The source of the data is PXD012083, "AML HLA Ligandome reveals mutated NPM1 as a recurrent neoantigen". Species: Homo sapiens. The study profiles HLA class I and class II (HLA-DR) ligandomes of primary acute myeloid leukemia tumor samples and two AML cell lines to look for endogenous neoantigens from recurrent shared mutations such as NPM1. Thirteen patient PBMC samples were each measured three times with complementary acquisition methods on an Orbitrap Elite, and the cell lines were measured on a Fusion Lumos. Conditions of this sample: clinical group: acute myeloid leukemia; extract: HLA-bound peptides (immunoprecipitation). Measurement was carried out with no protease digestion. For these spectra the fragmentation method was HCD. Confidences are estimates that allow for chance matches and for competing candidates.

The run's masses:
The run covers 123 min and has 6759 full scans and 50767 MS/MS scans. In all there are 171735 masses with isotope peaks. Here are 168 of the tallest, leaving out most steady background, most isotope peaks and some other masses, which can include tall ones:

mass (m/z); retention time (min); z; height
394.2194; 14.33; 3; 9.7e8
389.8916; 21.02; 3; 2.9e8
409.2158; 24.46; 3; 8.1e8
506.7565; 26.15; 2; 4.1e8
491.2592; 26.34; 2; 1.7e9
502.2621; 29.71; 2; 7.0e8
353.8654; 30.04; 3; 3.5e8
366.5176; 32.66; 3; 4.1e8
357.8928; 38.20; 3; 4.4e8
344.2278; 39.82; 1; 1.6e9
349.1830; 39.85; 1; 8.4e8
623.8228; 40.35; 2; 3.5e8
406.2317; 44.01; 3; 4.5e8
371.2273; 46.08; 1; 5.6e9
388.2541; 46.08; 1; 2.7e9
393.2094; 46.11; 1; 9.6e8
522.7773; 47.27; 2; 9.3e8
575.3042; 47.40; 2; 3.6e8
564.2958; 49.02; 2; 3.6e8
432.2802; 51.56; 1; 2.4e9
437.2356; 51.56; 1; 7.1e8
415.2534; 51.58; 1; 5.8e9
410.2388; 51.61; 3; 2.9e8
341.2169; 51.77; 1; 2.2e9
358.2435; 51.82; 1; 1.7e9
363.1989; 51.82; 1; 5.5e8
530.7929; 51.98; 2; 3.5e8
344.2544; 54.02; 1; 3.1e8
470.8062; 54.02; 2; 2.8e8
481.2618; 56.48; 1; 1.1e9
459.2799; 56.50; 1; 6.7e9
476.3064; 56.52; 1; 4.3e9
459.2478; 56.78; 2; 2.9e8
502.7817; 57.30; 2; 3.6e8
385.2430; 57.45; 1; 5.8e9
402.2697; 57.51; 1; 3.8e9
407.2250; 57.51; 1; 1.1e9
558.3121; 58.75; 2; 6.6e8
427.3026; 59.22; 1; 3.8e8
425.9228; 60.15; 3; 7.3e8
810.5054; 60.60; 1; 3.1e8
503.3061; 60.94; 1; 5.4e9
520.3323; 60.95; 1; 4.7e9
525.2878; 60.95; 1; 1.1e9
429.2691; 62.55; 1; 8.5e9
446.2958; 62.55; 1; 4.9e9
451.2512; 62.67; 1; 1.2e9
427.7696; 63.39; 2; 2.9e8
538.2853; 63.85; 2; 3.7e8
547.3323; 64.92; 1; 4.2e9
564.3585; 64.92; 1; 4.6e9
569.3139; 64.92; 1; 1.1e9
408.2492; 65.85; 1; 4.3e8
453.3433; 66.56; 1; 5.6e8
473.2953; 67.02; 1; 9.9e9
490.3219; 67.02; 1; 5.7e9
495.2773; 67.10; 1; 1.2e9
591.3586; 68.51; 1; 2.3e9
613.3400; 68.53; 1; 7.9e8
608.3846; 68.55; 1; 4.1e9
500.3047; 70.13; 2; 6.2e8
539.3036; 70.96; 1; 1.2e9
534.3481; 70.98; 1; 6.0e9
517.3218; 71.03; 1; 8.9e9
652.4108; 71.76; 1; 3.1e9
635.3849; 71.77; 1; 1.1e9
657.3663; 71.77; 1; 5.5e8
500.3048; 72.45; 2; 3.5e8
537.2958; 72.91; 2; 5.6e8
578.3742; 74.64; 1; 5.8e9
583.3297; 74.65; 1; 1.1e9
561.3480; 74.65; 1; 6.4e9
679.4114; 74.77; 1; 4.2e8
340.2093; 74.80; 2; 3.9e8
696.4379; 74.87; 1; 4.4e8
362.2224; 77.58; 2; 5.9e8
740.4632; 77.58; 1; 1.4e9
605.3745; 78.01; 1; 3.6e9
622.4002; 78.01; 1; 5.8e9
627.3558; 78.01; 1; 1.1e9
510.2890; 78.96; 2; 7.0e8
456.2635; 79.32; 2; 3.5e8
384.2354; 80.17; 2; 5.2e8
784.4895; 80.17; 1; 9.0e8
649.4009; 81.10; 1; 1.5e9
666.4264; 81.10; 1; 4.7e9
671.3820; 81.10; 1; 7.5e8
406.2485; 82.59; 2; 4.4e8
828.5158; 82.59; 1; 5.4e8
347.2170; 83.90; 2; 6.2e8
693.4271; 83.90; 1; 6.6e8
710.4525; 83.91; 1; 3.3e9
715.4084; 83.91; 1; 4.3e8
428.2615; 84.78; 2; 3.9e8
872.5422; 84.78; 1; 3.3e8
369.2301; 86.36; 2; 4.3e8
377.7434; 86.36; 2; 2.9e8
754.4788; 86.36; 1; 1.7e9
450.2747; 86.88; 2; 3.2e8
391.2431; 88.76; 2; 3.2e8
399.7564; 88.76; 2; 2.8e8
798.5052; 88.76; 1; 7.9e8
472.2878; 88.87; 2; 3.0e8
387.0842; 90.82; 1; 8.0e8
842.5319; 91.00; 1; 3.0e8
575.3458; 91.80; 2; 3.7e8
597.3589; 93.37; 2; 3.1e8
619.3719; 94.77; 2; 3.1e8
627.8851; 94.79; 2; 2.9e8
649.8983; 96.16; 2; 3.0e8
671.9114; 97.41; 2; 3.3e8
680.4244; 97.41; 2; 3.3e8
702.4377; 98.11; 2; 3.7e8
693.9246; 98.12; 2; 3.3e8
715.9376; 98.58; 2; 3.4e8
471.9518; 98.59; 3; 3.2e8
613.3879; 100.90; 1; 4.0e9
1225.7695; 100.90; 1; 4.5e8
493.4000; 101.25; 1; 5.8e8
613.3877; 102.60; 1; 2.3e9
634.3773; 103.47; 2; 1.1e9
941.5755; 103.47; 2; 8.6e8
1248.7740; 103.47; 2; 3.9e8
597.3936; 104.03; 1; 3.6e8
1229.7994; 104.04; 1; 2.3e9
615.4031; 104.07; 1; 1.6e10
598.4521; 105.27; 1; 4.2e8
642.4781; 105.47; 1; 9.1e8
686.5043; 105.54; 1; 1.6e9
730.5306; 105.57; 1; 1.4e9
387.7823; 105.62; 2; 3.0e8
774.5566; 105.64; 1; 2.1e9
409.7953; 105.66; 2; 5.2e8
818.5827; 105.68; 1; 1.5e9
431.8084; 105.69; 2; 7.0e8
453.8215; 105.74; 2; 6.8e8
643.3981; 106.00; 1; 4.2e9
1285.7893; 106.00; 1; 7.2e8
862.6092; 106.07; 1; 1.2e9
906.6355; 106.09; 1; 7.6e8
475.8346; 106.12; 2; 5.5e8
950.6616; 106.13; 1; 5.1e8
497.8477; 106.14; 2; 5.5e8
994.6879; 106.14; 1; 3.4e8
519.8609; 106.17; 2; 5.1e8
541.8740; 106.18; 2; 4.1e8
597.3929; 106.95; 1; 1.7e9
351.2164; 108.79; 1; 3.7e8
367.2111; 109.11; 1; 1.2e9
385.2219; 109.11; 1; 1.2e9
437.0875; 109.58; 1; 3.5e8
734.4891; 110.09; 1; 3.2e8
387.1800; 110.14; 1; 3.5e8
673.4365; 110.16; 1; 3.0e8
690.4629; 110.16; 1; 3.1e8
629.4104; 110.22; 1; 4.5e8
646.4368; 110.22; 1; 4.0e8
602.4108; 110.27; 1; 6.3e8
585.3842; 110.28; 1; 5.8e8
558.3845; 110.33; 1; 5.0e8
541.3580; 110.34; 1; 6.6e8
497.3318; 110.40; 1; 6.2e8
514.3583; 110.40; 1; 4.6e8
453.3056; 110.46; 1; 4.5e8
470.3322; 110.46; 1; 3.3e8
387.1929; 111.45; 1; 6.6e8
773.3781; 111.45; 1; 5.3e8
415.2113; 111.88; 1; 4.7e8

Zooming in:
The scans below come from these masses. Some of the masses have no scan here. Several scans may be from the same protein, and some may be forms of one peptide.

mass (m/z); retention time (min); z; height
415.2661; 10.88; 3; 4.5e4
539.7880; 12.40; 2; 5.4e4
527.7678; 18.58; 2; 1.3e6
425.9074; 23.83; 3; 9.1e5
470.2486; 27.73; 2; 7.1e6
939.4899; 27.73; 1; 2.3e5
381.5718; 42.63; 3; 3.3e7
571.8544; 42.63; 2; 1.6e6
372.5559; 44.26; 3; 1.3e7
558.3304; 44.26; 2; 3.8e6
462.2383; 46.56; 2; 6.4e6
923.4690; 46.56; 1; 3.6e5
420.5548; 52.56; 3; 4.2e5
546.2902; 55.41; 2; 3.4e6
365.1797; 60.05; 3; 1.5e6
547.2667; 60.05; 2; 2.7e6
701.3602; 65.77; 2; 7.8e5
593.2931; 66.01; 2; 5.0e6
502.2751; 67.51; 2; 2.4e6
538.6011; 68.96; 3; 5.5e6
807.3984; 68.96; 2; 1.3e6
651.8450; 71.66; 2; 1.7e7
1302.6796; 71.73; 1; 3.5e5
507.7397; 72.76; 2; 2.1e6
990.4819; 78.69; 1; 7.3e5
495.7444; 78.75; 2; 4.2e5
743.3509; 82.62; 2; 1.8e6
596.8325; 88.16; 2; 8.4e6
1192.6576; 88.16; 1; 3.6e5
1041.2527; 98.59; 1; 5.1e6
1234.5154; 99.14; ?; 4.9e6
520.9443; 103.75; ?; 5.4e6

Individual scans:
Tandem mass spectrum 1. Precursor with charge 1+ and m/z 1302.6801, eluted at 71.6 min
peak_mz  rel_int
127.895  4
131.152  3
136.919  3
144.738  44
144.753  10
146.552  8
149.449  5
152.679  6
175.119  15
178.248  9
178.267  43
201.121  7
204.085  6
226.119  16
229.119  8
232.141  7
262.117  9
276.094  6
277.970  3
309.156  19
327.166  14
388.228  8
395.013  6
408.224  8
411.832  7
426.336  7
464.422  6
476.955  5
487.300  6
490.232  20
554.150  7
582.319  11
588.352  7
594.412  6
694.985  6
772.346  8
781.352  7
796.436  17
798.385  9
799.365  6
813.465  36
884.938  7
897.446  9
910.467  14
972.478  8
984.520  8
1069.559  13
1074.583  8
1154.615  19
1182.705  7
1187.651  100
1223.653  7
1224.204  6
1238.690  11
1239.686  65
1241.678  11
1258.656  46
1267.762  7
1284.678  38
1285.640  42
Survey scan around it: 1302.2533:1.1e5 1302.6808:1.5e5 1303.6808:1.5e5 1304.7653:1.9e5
Fragment annotation: {"175.119": "y1 +R", "232.141": "y2 +G", "388.228": "y4 +GV", "487.300": "y5 +V", "588.352": "y6 +T", "813.465": "y8 +PQ", "1074.583": "y10 +FN", "1187.651": "y11 +I", "229.119": "b2 +DI", "490.232": "b4 +FN", "972.478": "b9", "796.436": "y8-NH3", "910.467": "y9-NH3", "798.385": "b7-H2O", "799.365": "b7-NH3", "897.446": "b8-H2O", "201.121": "a2", "1284.678": "prec-H2O", "1285.640": "prec-NH3", "226.119": "int(PQ)", "262.117": "int(FN)", "309.156": "int(PQT-H2O)", "327.166": "int(PQT)"}
Suggested sequence: DIFNPQTVGVGR
Confidence in the match: confident
Source protein: Sorting nexin-12 (SNX12, Q9UMY4)

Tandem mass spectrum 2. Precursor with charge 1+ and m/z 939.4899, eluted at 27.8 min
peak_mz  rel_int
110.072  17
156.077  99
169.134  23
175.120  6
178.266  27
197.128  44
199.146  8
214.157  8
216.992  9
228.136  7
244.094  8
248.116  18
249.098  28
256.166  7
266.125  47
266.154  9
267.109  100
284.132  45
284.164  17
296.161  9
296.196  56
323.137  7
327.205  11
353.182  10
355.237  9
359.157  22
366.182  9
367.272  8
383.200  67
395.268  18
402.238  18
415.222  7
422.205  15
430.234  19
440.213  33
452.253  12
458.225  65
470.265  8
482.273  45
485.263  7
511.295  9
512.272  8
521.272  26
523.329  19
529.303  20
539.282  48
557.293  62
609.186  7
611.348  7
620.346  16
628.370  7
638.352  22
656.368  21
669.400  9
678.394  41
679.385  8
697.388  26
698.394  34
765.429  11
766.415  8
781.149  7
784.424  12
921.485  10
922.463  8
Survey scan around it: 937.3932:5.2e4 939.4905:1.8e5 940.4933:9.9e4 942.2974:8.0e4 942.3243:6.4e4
Fragment annotation: {"156.077": "y1 +H", "284.132": "y2 +Q", "383.200": "y3 +V", "482.273": "y4 +V", "678.394": "y6 +PV", "765.429": "y7 +S", "359.157": "b4", "458.225": "b5 +V", "557.293": "b6 +V", "656.368": "b7 +V", "784.424": "b8 +Q", "266.125": "y2-H2O", "440.213": "b5-H2O", "539.282": "b6-H2O", "638.352": "b7-H2O", "766.415": "b8-H2O", "430.234": "a5", "628.370": "a7", "921.485": "prec-H2O", "922.463": "prec-NH3", "169.134": "int(PV-CO)", "197.128": "int(PV)", "199.146": "int(VV)", "228.136": "int(VQ)", "296.196": "int(PVV)", "327.205": "int(VVQ)", "395.268": "int(PVVV)", "110.072": "immonium H"}
Suggested sequence: SSSPVVVQH
Confidence in the match: confident
Source protein: Centrosomal protein of 295 kDa (CEP295, Q9C0D2)

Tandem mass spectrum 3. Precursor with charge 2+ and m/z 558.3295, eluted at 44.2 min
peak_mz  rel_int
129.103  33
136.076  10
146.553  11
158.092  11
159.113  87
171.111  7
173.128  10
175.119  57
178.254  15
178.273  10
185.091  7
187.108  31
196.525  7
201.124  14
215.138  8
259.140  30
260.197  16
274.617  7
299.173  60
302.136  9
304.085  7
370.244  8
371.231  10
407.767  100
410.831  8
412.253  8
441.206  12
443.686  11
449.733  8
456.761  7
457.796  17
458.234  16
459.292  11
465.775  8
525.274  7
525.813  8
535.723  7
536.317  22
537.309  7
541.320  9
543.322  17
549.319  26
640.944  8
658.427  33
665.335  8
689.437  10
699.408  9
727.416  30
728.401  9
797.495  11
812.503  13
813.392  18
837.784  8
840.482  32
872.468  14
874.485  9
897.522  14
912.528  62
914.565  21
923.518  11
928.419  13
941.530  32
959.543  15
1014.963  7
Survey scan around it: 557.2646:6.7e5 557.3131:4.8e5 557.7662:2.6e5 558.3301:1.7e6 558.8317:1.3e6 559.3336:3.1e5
Fragment annotation: {"175.119": "y1 +R", "658.427": "y6", "407.767": "y7^2+ +R", "187.108": "b2 +SV", "302.136": "b3 +D", "458.234": "b4 +R", "727.416": "b7 +VGL", "941.530": "b9 +IT", "158.092": "y1-NH3", "259.140": "y2-NH3", "797.495": "y7-NH3", "912.528": "y8-NH3", "456.761": "y8-NH3^2+", "441.206": "b4-NH3", "159.113": "a2", "549.319": "prec-H2O^2+", "171.111": "int(GL)", "215.138": "int(IT)"}
Suggested sequence: SVDRVGLITR
Confidence in the match: confident
Source protein: Nitric oxide synthase-interacting protein (NOSIP, Q9Y314)

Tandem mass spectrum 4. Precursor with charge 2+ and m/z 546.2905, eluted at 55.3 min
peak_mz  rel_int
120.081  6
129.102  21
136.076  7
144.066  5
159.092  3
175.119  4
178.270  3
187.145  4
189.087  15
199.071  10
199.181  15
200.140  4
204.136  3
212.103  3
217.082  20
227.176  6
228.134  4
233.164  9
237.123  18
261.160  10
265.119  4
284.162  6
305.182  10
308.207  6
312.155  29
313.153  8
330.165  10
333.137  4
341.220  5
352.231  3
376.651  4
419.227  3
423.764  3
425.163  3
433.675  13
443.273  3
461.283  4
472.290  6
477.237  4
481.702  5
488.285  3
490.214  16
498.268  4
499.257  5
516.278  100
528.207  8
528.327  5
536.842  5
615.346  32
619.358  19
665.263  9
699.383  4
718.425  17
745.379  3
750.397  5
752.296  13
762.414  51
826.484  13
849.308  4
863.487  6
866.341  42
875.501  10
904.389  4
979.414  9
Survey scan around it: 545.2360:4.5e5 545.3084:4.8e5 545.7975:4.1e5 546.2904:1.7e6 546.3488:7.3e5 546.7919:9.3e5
Fragment annotation: {"204.136": "y2 +GK", "305.182": "y3 +T", "419.227": "y4 +N", "516.278": "y5 +P", "615.346": "y6 +V", "762.414": "y7 +F", "875.501": "y8 +I", "217.082": "b2 +DT", "330.165": "b3 +I", "477.237": "b4 +F", "129.102": "y1-H2O", "498.268": "y5-H2O", "499.257": "y5-NH3", "199.071": "b2-H2O", "312.155": "b3-H2O", "189.087": "a2", "212.103": "int(PN)", "233.164": "int(IF-CO)", "261.160": "int(IF)", "313.153": "int(PNT)", "120.081": "immonium F"}
Suggested sequence: DTIFVPNTGK
Confidence in the match: confident
Source protein: Non-selective voltage-gated ion channel VDAC3 (VDAC3, Q9Y277)

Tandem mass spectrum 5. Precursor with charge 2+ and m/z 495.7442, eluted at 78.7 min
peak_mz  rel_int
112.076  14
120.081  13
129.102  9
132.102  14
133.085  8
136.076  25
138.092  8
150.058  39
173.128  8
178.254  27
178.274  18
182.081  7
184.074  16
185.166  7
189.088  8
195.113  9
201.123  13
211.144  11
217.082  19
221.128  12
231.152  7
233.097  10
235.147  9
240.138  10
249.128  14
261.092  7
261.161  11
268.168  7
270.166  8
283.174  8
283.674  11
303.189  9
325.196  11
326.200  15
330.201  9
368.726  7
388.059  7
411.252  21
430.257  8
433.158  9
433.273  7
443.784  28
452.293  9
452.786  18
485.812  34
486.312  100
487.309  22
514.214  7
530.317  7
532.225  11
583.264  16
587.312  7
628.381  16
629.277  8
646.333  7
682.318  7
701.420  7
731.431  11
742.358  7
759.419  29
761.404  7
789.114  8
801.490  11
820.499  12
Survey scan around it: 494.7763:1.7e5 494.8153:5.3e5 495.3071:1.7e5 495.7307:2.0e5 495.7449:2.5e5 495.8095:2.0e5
Fragment annotation: {"150.058": "y1 +M", "249.128": "y2 +V", "217.082": "b2 +SE", "433.158": "b4 +TD", "532.225": "b5 +V", "629.277": "b6 +P", "742.358": "b7 +L", "514.214": "b5-H2O", "189.088": "a2"}
Suggested sequence: SETDVPLVM
Confidence in the match: probable
Source protein: Centrosomal protein of 295 kDa (CEP295, Q9C0D2)

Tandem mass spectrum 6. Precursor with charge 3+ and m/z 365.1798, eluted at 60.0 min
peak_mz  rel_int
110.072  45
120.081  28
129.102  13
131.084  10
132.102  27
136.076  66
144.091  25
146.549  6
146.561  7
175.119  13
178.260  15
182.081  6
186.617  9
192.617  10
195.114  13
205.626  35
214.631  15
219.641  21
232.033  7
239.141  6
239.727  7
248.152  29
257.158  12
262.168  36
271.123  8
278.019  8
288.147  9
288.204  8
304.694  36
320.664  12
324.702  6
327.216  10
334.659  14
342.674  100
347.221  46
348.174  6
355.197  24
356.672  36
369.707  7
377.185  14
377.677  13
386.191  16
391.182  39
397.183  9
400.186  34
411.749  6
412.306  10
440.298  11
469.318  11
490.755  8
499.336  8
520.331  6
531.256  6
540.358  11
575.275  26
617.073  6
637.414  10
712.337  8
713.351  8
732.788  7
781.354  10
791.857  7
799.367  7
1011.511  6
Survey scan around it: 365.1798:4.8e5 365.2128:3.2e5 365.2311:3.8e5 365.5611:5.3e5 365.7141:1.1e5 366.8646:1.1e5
Fragment annotation: {"132.102": "y1 +L", "288.147": "b2 +MR", "575.275": "b4 +WT", "712.337": "b5 +H", "356.672": "b5^2+", "799.367": "b6 +S", "400.186": "b6^2+", "271.123": "b2-NH3", "781.354": "b6-H2O", "391.182": "b6-H2O^2+", "110.072": "immonium H", "136.076": "immonium Y"}
Suggested sequence: MRWTHSYL
Confidence in the match: confident
Source protein: Basement membrane-specific heparan sulfate proteoglycan core protein (HSPG2, P98160)

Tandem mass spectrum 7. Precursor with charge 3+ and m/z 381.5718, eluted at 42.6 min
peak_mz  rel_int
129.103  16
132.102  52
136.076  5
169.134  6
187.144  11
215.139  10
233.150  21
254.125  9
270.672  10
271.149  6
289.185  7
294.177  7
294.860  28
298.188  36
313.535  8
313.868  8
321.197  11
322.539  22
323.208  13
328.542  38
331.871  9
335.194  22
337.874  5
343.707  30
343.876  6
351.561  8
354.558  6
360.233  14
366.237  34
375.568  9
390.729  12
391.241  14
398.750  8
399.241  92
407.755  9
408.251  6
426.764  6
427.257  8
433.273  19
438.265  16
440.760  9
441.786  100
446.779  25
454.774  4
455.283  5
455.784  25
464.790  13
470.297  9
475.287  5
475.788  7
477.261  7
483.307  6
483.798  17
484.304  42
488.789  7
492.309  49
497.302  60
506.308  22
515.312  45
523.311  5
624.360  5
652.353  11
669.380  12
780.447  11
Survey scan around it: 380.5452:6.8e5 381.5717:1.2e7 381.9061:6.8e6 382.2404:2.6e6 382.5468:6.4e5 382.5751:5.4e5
Fragment annotation: {"132.102": "y1 +L", "233.150": "y2 +T", "271.149": "b2 +NR", "270.672": "b4^2+ +LR", "669.380": "b5 +E", "335.194": "b5^2+", "399.241": "b6^2+ +K", "455.784": "b7^2+ +L", "506.308": "b8^2+ +T", "215.139": "y2-H2O", "254.125": "b2-NH3", "523.311": "b4-NH3", "652.353": "b5-NH3", "780.447": "b6-NH3", "390.729": "b6-NH3^2+", "446.779": "b7-H2O^2+", "497.302": "b8-H2O^2+", "375.568": "prec-H2O^3+"}
Suggested sequence: NRLREKLTL
Confidence in the match: confident
Source protein: Large ribosomal subunit protein bL33m (MRPL33, O75394)

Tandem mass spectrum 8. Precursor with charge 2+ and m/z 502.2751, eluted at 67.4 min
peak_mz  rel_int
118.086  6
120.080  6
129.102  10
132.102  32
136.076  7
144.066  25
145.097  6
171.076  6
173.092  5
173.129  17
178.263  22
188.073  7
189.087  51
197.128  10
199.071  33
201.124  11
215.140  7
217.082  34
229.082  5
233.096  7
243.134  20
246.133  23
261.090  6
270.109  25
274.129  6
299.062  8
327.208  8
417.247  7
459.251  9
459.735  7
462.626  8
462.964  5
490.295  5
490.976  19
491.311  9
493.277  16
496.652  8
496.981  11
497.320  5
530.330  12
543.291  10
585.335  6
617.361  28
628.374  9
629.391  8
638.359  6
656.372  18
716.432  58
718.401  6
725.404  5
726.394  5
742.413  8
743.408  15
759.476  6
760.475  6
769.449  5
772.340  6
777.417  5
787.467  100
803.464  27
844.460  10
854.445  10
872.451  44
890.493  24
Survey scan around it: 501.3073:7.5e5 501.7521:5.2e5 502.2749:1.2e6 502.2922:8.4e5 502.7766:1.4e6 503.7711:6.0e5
Fragment annotation: {"132.102": "y1 +L", "617.361": "y5", "716.432": "y6 +V", "787.467": "y7 +A", "217.082": "b2 +DT", "543.291": "b5 +AVR", "656.372": "b6 +L", "743.408": "b7 +S", "872.451": "b8 +E", "243.134": "y2-H2O", "769.449": "y7-H2O", "199.071": "b2-H2O", "270.109": "b3-H2O", "638.359": "b6-H2O", "725.404": "b7-H2O", "854.445": "b8-H2O", "189.087": "a2", "628.374": "a6", "493.277": "prec-H2O^2+", "145.097": "int(TA-CO)", "173.092": "int(TA)", "173.129": "int(LS-CO)", "201.124": "int(LS)"}
Suggested sequence: DTAVRLSEL
Confidence in the match: confident
Source protein: Gamma-tubulin complex component 3 (TUBGCP3, Q96CW5)

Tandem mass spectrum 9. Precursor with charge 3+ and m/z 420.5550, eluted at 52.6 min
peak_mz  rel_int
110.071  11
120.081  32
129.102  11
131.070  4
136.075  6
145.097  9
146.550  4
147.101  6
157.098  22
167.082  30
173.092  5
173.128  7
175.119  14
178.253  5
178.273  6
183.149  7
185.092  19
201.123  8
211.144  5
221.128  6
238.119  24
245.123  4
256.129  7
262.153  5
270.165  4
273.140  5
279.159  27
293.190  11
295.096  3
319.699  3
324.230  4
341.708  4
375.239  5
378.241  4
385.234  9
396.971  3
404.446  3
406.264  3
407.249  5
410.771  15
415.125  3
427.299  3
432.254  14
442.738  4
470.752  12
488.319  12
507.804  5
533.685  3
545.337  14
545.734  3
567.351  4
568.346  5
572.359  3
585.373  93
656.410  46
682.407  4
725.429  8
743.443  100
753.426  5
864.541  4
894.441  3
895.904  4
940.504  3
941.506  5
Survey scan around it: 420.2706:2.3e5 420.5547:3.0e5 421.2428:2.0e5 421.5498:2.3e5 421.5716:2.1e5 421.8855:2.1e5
Fragment annotation: {"175.119": "y1 +R", "432.254": "y4 +SLG", "545.337": "y5 +L", "682.407": "y6 +H", "341.708": "y6^2+", "940.504": "y10", "470.752": "y10^2+", "173.092": "b2 +AT", "145.097": "a2", "110.071": "immonium H", "120.081": "immonium F"}
Suggested sequence: ATFGSGGHLSLGR
Confidence in the match: confident
Source protein: Calpain-15 (CAPN15, O75808)

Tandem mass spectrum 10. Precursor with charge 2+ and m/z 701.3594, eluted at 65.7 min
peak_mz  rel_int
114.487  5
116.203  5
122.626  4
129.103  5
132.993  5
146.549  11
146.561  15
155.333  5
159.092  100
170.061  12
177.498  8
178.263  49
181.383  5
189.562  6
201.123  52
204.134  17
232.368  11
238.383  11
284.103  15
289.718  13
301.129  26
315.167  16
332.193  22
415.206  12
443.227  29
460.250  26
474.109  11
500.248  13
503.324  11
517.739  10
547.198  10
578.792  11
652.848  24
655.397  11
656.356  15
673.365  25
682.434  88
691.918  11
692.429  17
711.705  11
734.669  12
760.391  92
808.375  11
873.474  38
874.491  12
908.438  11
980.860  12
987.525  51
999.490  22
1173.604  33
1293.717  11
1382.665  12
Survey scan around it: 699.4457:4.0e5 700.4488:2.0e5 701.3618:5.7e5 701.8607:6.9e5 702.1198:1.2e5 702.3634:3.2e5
Fragment annotation: {"204.134": "y2 +GK", "332.193": "y3 +Q", "460.250": "y4 +Q", "673.365": "y6 +NV", "760.391": "y7 +S", "873.474": "y8 +L", "987.525": "y9 +N", "1173.604": "y10 +W", "129.103": "y1-H2O", "315.167": "y3-NH3", "443.227": "y4-NH3", "578.792": "y10-NH3^2+", "201.123": "a2", "301.129": "int(WN)", "159.092": "immonium W"}
Suggested sequence: EVWNLSNVQQGK
Confidence in the match: confident
Source protein: Quinone oxidoreductase-like protein 1 (CRYZL1, O95825)

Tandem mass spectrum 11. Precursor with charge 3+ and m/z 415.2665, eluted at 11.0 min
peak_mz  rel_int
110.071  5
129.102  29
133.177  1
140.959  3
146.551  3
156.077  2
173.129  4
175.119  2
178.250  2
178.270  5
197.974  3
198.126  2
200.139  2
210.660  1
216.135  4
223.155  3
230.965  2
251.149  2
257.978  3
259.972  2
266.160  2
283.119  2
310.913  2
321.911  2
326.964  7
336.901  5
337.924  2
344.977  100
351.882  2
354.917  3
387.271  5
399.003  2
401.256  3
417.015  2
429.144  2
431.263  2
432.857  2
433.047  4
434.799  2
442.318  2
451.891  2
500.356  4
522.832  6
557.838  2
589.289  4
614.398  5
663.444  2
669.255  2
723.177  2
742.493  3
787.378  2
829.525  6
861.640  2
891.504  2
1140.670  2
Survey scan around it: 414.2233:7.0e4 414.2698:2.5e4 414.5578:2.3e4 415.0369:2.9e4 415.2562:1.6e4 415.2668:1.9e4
Fragment annotation: {"175.119": "y1 +R", "387.271": "y3 +LV", "500.356": "y4 +I", "614.398": "y5 +N", "742.493": "y6 +K", "829.525": "y7 +S", "522.832": "y9^2+ +SK", "200.139": "b2 +AK"}
Suggested sequence: AKSKSKNILVR
Confidence in the match: probable
Source protein: Large ribosomal subunit protein bL33m (MRPL33, O75394)

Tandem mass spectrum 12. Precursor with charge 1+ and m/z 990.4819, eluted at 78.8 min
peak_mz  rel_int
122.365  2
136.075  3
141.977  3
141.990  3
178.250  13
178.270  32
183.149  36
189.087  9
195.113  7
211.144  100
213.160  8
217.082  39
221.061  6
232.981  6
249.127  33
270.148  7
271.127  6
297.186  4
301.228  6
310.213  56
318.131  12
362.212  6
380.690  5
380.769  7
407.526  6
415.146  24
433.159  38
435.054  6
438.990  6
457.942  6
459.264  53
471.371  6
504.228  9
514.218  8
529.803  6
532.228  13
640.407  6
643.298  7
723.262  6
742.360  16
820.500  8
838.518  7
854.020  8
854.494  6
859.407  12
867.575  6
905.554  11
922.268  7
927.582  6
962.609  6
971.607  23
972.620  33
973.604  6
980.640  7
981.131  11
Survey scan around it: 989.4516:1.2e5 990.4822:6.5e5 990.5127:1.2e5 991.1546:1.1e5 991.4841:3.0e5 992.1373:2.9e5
The same neutral mass as scan 5, in a different charge state and at about the same time. Shared peaks include that scan's b2, b4, b5, b7 and y2.
Fragment annotation: {"249.127": "y2 +VM", "362.212": "y3 +L", "459.264": "y4 +P", "217.082": "b2 +SE", "318.131": "b3 +T", "433.159": "b4 +D", "532.228": "b5 +V", "742.360": "b7 +PL", "415.146": "b4-H2O", "514.218": "b5-H2O", "189.087": "a2", "504.228": "a5", "310.213": "int(VPL)"}
Suggested sequence: SETDVPLVM
Confidence in the match: confident
Source protein: Centrosomal protein of 295 kDa (CEP295, Q9C0D2)

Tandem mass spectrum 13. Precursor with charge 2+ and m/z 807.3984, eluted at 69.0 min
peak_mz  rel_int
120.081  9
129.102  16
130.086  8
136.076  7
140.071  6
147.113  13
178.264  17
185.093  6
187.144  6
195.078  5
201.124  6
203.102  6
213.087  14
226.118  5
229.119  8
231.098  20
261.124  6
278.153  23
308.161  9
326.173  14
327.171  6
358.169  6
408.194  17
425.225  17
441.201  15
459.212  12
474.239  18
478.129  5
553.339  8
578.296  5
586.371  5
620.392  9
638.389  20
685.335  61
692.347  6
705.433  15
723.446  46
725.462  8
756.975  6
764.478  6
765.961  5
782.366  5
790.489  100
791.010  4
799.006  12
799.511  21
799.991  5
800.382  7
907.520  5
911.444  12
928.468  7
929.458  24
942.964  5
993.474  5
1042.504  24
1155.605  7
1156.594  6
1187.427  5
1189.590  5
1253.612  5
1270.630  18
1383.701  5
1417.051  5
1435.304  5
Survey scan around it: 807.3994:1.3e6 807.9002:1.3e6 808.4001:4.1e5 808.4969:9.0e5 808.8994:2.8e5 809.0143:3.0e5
Fragment annotation: {"147.113": "y1 +K", "278.153": "y2 +M", "425.225": "y3 +F", "685.335": "y5 +PY", "928.468": "y7 +KD", "1042.504": "y8 +N", "1155.605": "y9 +I", "578.296": "y9^2+", "1270.630": "y10 +D", "1383.701": "y11 +I", "692.347": "y11^2+", "231.098": "b2 +ET", "459.212": "b4 +ID", "929.458": "b8", "1189.590": "b10 +PY", "129.102": "y1-H2O", "130.086": "y1-NH3", "261.124": "y2-NH3", "408.194": "y3-NH3", "782.366": "y6-H2O", "213.087": "b2-H2O", "326.173": "b3-H2O", "441.201": "b4-H2O", "911.444": "b8-H2O", "203.102": "a2", "201.124": "int(ID-CO)", "229.119": "int(ID)", "120.081": "immonium F", "136.076": "immonium Y"}
Suggested sequence: ETIDINKDPYFMK
Confidence in the match: confident
Source protein: Splicing factor 3A subunit 2 (SF3A2, Q15428)

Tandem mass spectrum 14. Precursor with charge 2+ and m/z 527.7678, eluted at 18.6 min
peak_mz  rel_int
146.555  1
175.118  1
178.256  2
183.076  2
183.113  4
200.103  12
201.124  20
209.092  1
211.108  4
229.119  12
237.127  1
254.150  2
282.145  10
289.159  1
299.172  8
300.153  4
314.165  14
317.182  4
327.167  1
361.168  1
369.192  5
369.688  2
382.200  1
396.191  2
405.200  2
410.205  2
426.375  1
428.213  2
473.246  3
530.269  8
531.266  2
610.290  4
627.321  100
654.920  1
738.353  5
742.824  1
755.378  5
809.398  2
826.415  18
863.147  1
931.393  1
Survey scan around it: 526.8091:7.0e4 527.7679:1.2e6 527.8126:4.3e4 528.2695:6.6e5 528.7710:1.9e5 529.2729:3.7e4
Fragment annotation: {"175.118": "y1 +R", "289.159": "y2 +N", "473.246": "y4 +PS", "530.269": "y5 +G", "627.321": "y6 +P", "314.165": "y6^2+", "755.378": "y7 +Q", "826.415": "y8 +A", "229.119": "b2 +EV", "300.153": "b3 +A", "428.213": "b4 +Q", "610.290": "y6-NH3", "738.353": "y7-NH3", "369.192": "y7-H2O^2+", "809.398": "y8-NH3", "405.200": "y8-NH3^2+", "211.108": "b2-H2O", "282.145": "b3-H2O", "410.205": "b4-H2O", "201.124": "a2", "200.103": "int(AQ)", "299.172": "int(VAQ)"}
Suggested sequence: EVAQPGPSNR
Confidence in the match: confident
Source protein: Basement membrane-specific heparan sulfate proteoglycan core protein (HSPG2, P98160)

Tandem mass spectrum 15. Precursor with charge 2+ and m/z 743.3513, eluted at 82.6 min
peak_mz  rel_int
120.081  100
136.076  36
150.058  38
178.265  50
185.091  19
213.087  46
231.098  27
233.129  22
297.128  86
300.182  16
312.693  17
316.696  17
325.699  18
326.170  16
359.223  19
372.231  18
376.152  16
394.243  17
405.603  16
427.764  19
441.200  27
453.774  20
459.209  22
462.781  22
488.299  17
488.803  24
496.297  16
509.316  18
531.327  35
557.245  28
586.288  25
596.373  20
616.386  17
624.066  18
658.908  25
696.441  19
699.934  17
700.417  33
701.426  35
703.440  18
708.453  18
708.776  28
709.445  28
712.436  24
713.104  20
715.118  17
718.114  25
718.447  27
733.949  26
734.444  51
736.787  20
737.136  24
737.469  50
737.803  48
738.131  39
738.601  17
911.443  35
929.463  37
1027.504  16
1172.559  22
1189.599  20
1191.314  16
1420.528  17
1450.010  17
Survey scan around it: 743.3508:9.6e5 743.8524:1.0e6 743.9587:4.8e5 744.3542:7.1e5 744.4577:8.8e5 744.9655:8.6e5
Relative to scan 13, this peptide measures about 128.09 Da lighter. The peaks in common include that scan's b2, b4 and b8. Moved by the same mass: scan 13's y2 to 150.058 (y1 here), y3 to 297.128 (y2 here), y5 to 557.245 (y4 here), y9 to 1027.504 (y8 here).
Fragment annotation: {"150.058": "y1 +M", "297.128": "y2 +F", "557.245": "y4 +PY", "1027.504": "y8", "231.098": "b2 +ET", "459.209": "b4 +ID", "929.463": "b8", "213.087": "b2-H2O", "326.170": "b3-H2O", "441.200": "b4-H2O", "911.443": "b8-H2O", "1172.559": "b10-NH3", "586.288": "b10-H2O^2+", "376.152": "int(DPY)", "120.081": "immonium F", "136.076": "immonium Y"}
Suggested sequence: ETIDINKDPYFM
Confidence in the match: probable
Source protein: Splicing factor 3A subunit 2 (SF3A2, Q15428)

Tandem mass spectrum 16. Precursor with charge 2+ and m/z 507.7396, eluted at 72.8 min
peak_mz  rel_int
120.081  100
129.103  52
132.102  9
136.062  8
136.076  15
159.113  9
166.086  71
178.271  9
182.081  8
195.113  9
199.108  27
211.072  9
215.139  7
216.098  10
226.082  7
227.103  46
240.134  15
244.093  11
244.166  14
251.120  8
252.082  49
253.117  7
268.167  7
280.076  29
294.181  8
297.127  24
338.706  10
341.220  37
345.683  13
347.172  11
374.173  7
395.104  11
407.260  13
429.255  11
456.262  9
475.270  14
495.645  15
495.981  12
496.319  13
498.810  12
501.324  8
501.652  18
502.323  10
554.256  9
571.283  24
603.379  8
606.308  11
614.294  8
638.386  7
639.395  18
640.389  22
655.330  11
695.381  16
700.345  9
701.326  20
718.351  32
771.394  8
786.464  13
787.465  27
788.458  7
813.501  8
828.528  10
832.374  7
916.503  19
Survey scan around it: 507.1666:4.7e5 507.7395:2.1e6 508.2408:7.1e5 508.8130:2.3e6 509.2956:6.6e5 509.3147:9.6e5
Fragment annotation: {"166.086": "y1 +F", "297.127": "y2 +M", "244.093": "b2 +NE", "571.283": "b5 +KQA", "718.351": "b6 +F", "226.082": "b2-H2O", "554.256": "b5-NH3", "700.345": "b6-H2O", "701.326": "b6-NH3", "832.374": "b7-NH3", "216.098": "a2", "347.172": "int(QAF)", "475.270": "int(KQAF)", "120.081": "immonium F"}
Suggested sequence: NEKQAFMF
Confidence in the match: confident
Source protein: E3 SUMO-protein ligase KIAA1586 (KIAA1586, Q9HCI6)

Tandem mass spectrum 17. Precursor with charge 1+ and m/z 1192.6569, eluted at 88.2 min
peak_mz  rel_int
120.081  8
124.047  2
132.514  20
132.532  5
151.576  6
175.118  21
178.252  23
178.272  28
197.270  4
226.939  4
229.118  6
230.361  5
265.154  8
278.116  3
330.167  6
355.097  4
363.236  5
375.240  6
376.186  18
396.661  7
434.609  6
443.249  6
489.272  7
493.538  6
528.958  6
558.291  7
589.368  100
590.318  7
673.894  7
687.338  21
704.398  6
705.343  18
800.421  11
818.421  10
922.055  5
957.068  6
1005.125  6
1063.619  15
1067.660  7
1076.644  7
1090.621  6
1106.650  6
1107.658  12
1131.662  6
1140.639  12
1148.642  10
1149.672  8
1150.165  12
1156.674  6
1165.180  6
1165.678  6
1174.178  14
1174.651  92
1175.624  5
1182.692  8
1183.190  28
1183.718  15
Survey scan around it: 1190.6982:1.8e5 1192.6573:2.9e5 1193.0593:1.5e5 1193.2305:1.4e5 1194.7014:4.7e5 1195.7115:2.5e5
Fragment annotation: {"175.118": "y1 +R", "375.240": "y3 +IS", "589.368": "y5 +TI", "704.398": "y6 +D", "1063.619": "y9 +VFL", "229.118": "b2 +EV", "376.186": "b3 +F", "489.272": "b4 +L", "705.343": "b6 +DT", "818.421": "b7 +I", "687.338": "b6-H2O", "800.421": "b7-H2O", "1174.651": "prec-H2O", "1175.624": "prec-NH3", "330.167": "int(LDT)", "443.249": "int(LDTI)", "120.081": "immonium F"}
Suggested sequence: EVFLDTIISR
Confidence in the match: confident
Source protein: Gamma-tubulin complex component 3 (TUBGCP3, Q96CW5)

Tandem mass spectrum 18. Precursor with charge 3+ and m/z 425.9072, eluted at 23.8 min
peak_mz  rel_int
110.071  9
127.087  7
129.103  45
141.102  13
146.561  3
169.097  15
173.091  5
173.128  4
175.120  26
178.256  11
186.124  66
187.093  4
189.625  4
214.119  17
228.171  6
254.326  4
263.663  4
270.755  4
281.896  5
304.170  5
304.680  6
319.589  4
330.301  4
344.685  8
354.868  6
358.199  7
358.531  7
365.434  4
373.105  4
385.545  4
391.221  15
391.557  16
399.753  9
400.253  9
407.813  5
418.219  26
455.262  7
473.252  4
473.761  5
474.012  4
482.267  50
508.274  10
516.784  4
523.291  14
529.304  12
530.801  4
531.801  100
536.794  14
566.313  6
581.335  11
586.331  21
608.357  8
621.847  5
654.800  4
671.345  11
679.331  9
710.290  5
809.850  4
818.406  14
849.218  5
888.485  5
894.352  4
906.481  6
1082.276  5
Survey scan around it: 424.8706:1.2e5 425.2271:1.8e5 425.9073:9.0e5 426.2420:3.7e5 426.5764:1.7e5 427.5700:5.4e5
Fragment annotation: {"175.120": "y1 +R", "344.685": "y5^2+", "418.219": "y6^2+ +F", "482.267": "y7^2+ +K", "531.801": "y8^2+ +V", "354.868": "y8^3+", "581.335": "y9^2+ +V", "214.119": "b2 +NV", "473.252": "b8^2+", "508.274": "y4-NH3", "818.406": "y6-NH3", "523.291": "y8-NH3^2+", "186.124": "a2", "228.171": "int(VK)", "110.071": "immonium H"}
Suggested sequence: NVVKFYGHRR
Confidence in the match: confident
Source protein: Serine/threonine-protein kinase Chk1 (CHEK1, O14757)

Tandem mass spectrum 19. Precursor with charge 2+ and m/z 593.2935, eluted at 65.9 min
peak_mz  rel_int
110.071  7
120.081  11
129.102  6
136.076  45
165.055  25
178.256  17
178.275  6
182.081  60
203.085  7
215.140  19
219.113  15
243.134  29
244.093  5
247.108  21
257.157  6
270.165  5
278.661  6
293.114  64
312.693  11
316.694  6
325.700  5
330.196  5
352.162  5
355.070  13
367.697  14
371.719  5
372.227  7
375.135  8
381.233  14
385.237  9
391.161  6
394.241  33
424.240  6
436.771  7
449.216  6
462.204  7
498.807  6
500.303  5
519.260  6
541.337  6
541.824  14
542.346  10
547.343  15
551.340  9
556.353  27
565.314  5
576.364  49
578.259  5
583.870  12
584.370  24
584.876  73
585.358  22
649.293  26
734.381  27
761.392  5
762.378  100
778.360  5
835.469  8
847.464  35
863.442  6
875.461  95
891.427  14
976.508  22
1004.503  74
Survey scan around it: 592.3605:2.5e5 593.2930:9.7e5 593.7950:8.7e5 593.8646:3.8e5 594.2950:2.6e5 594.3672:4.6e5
Fragment annotation: {"182.081": "y1 +Y", "293.114": "b2 +YE", "449.216": "b3 +R", "578.259": "b4 +E", "649.293": "b5 +A", "762.378": "b6 +I", "875.461": "b7 +L", "1004.503": "b8 +E", "734.381": "a6", "847.464": "a7", "976.508": "a8", "136.076": "immonium Y"}
Suggested sequence: YEREAILEY
Confidence in the match: confident
Source protein: Nitric oxide synthase-interacting protein (NOSIP, Q9Y314)

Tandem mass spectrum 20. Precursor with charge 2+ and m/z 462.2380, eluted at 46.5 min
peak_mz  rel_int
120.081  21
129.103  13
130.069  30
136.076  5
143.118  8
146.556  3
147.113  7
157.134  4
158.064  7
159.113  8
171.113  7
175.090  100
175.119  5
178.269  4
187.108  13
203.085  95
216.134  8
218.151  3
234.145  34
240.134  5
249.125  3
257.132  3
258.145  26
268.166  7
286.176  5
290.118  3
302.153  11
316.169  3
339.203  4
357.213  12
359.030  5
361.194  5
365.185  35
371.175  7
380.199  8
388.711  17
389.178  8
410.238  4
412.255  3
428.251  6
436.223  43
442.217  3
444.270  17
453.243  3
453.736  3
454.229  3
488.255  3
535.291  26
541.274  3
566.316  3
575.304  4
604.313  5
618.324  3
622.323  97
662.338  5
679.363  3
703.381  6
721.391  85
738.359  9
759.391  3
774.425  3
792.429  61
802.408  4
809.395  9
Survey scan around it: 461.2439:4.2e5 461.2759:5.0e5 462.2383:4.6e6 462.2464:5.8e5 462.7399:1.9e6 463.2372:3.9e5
Fragment annotation: {"147.113": "y1 +K", "535.291": "y4 +MEK", "622.323": "y5 +S", "721.391": "y6 +V", "792.429": "y7 +A", "203.085": "b2 +MA", "302.153": "b3 +V", "129.103": "y1-H2O", "604.313": "y5-H2O", "703.381": "y6-H2O", "774.425": "y7-H2O", "371.175": "b4-H2O", "175.090": "a2", "143.118": "int(AV-CO)", "159.113": "int(VS-CO)", "171.113": "int(AV)", "187.108": "int(VS)", "240.134": "int(EK-H2O)", "258.145": "int(EK)"}
Suggested sequence: MAVSMEKK
Confidence in the match: probable
Source protein: 5-hydroxytryptamine receptor 2C (HTR2C, P28335)

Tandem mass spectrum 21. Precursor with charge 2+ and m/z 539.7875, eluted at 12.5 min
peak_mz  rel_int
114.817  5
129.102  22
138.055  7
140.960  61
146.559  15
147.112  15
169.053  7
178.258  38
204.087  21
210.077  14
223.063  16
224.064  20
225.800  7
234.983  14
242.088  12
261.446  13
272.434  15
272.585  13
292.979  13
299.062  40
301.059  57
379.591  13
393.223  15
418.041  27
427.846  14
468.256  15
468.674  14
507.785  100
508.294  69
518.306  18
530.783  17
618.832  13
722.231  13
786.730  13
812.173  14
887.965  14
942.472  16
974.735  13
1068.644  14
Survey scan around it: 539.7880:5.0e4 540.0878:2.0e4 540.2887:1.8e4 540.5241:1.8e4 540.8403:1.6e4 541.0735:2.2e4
Fragment annotation: nothing assigned
Suggested sequence: unknown

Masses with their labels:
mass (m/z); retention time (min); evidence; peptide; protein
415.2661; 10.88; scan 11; AKSKSKNILVR; MRPL33
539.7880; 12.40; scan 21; not assigned; -
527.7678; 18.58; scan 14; EVAQPGPSNR; HSPG2
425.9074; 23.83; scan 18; NVVKFYGHRR; CHEK1
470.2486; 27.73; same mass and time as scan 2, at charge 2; SSSPVVVQH; CEP295
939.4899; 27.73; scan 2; SSSPVVVQH; CEP295
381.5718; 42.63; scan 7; NRLREKLTL; MRPL33
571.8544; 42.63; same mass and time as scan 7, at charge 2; NRLREKLTL; MRPL33
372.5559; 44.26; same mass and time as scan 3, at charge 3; SVDRVGLITR; NOSIP
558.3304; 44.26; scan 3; SVDRVGLITR; NOSIP
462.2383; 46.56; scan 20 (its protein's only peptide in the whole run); MAVSMEKK; HTR2C (rests on one peptide)
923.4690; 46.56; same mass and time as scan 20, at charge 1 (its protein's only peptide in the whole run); MAVSMEKK; HTR2C (rests on one peptide)
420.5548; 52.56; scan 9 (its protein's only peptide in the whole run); ATFGSGGHLSLGR; CAPN15 (rests on one peptide)
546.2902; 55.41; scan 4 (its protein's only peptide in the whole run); DTIFVPNTGK; VDAC3 (rests on one peptide)
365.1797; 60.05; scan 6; MRWTHSYL; HSPG2
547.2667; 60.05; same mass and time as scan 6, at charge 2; MRWTHSYL; HSPG2
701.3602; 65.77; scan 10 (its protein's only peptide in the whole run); EVWNLSNVQQGK; CRYZL1 (rests on one peptide)
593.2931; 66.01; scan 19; YEREAILEY; NOSIP
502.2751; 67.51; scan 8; DTAVRLSEL; TUBGCP3
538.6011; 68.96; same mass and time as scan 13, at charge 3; ETIDINKDPYFMK; SF3A2
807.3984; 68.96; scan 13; ETIDINKDPYFMK; SF3A2
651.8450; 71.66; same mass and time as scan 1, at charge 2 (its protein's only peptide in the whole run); DIFNPQTVGVGR; SNX12 (rests on one peptide)
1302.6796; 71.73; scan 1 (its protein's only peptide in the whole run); DIFNPQTVGVGR; SNX12 (rests on one peptide)
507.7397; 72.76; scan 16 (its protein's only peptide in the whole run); NEKQAFMF; KIAA1586 (rests on one peptide)
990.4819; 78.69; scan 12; SETDVPLVM; CEP295
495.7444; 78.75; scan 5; SETDVPLVM; CEP295
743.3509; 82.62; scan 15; ETIDINKDPYFM; SF3A2
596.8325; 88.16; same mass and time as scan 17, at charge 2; EVFLDTIISR; TUBGCP3
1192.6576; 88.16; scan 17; EVFLDTIISR; TUBGCP3
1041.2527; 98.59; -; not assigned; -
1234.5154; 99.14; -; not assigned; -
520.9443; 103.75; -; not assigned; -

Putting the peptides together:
- Scans 2, 5 and 12: 2 peptides of Centrosomal protein of 295 kDa (CEP295, Q9C0D2). These scans cover residues 368-376 and 1100-1108 of its 2601 residues.
- Scans 3 and 19: 2 peptides of Nitric oxide synthase-interacting protein (NOSIP, Q9Y314). These scans cover residues 65-73 and 208-217 of its 301 residues.
- Scans 6 and 14: 2 peptides of Basement membrane-specific heparan sulfate proteoglycan core protein (HSPG2, P98160). These scans cover residues 46-53 and 1512-1521 of its 4391 residues.
- Scans 7 and 11: 2 peptides of Large ribosomal subunit protein bL33m (MRPL33, O75394). These scans cover residues 9-19 and 35-43 of its 65 residues.
- Scans 8 and 17: 2 peptides of Gamma-tubulin complex component 3 (TUBGCP3, Q96CW5). These scans cover residues 289-297 and 752-761 of its 907 residues.
- Scans 13 and 15: 2 peptides of Splicing factor 3A subunit 2 (SF3A2, Q15428). These scans cover residues 36-48 of its 464 residues.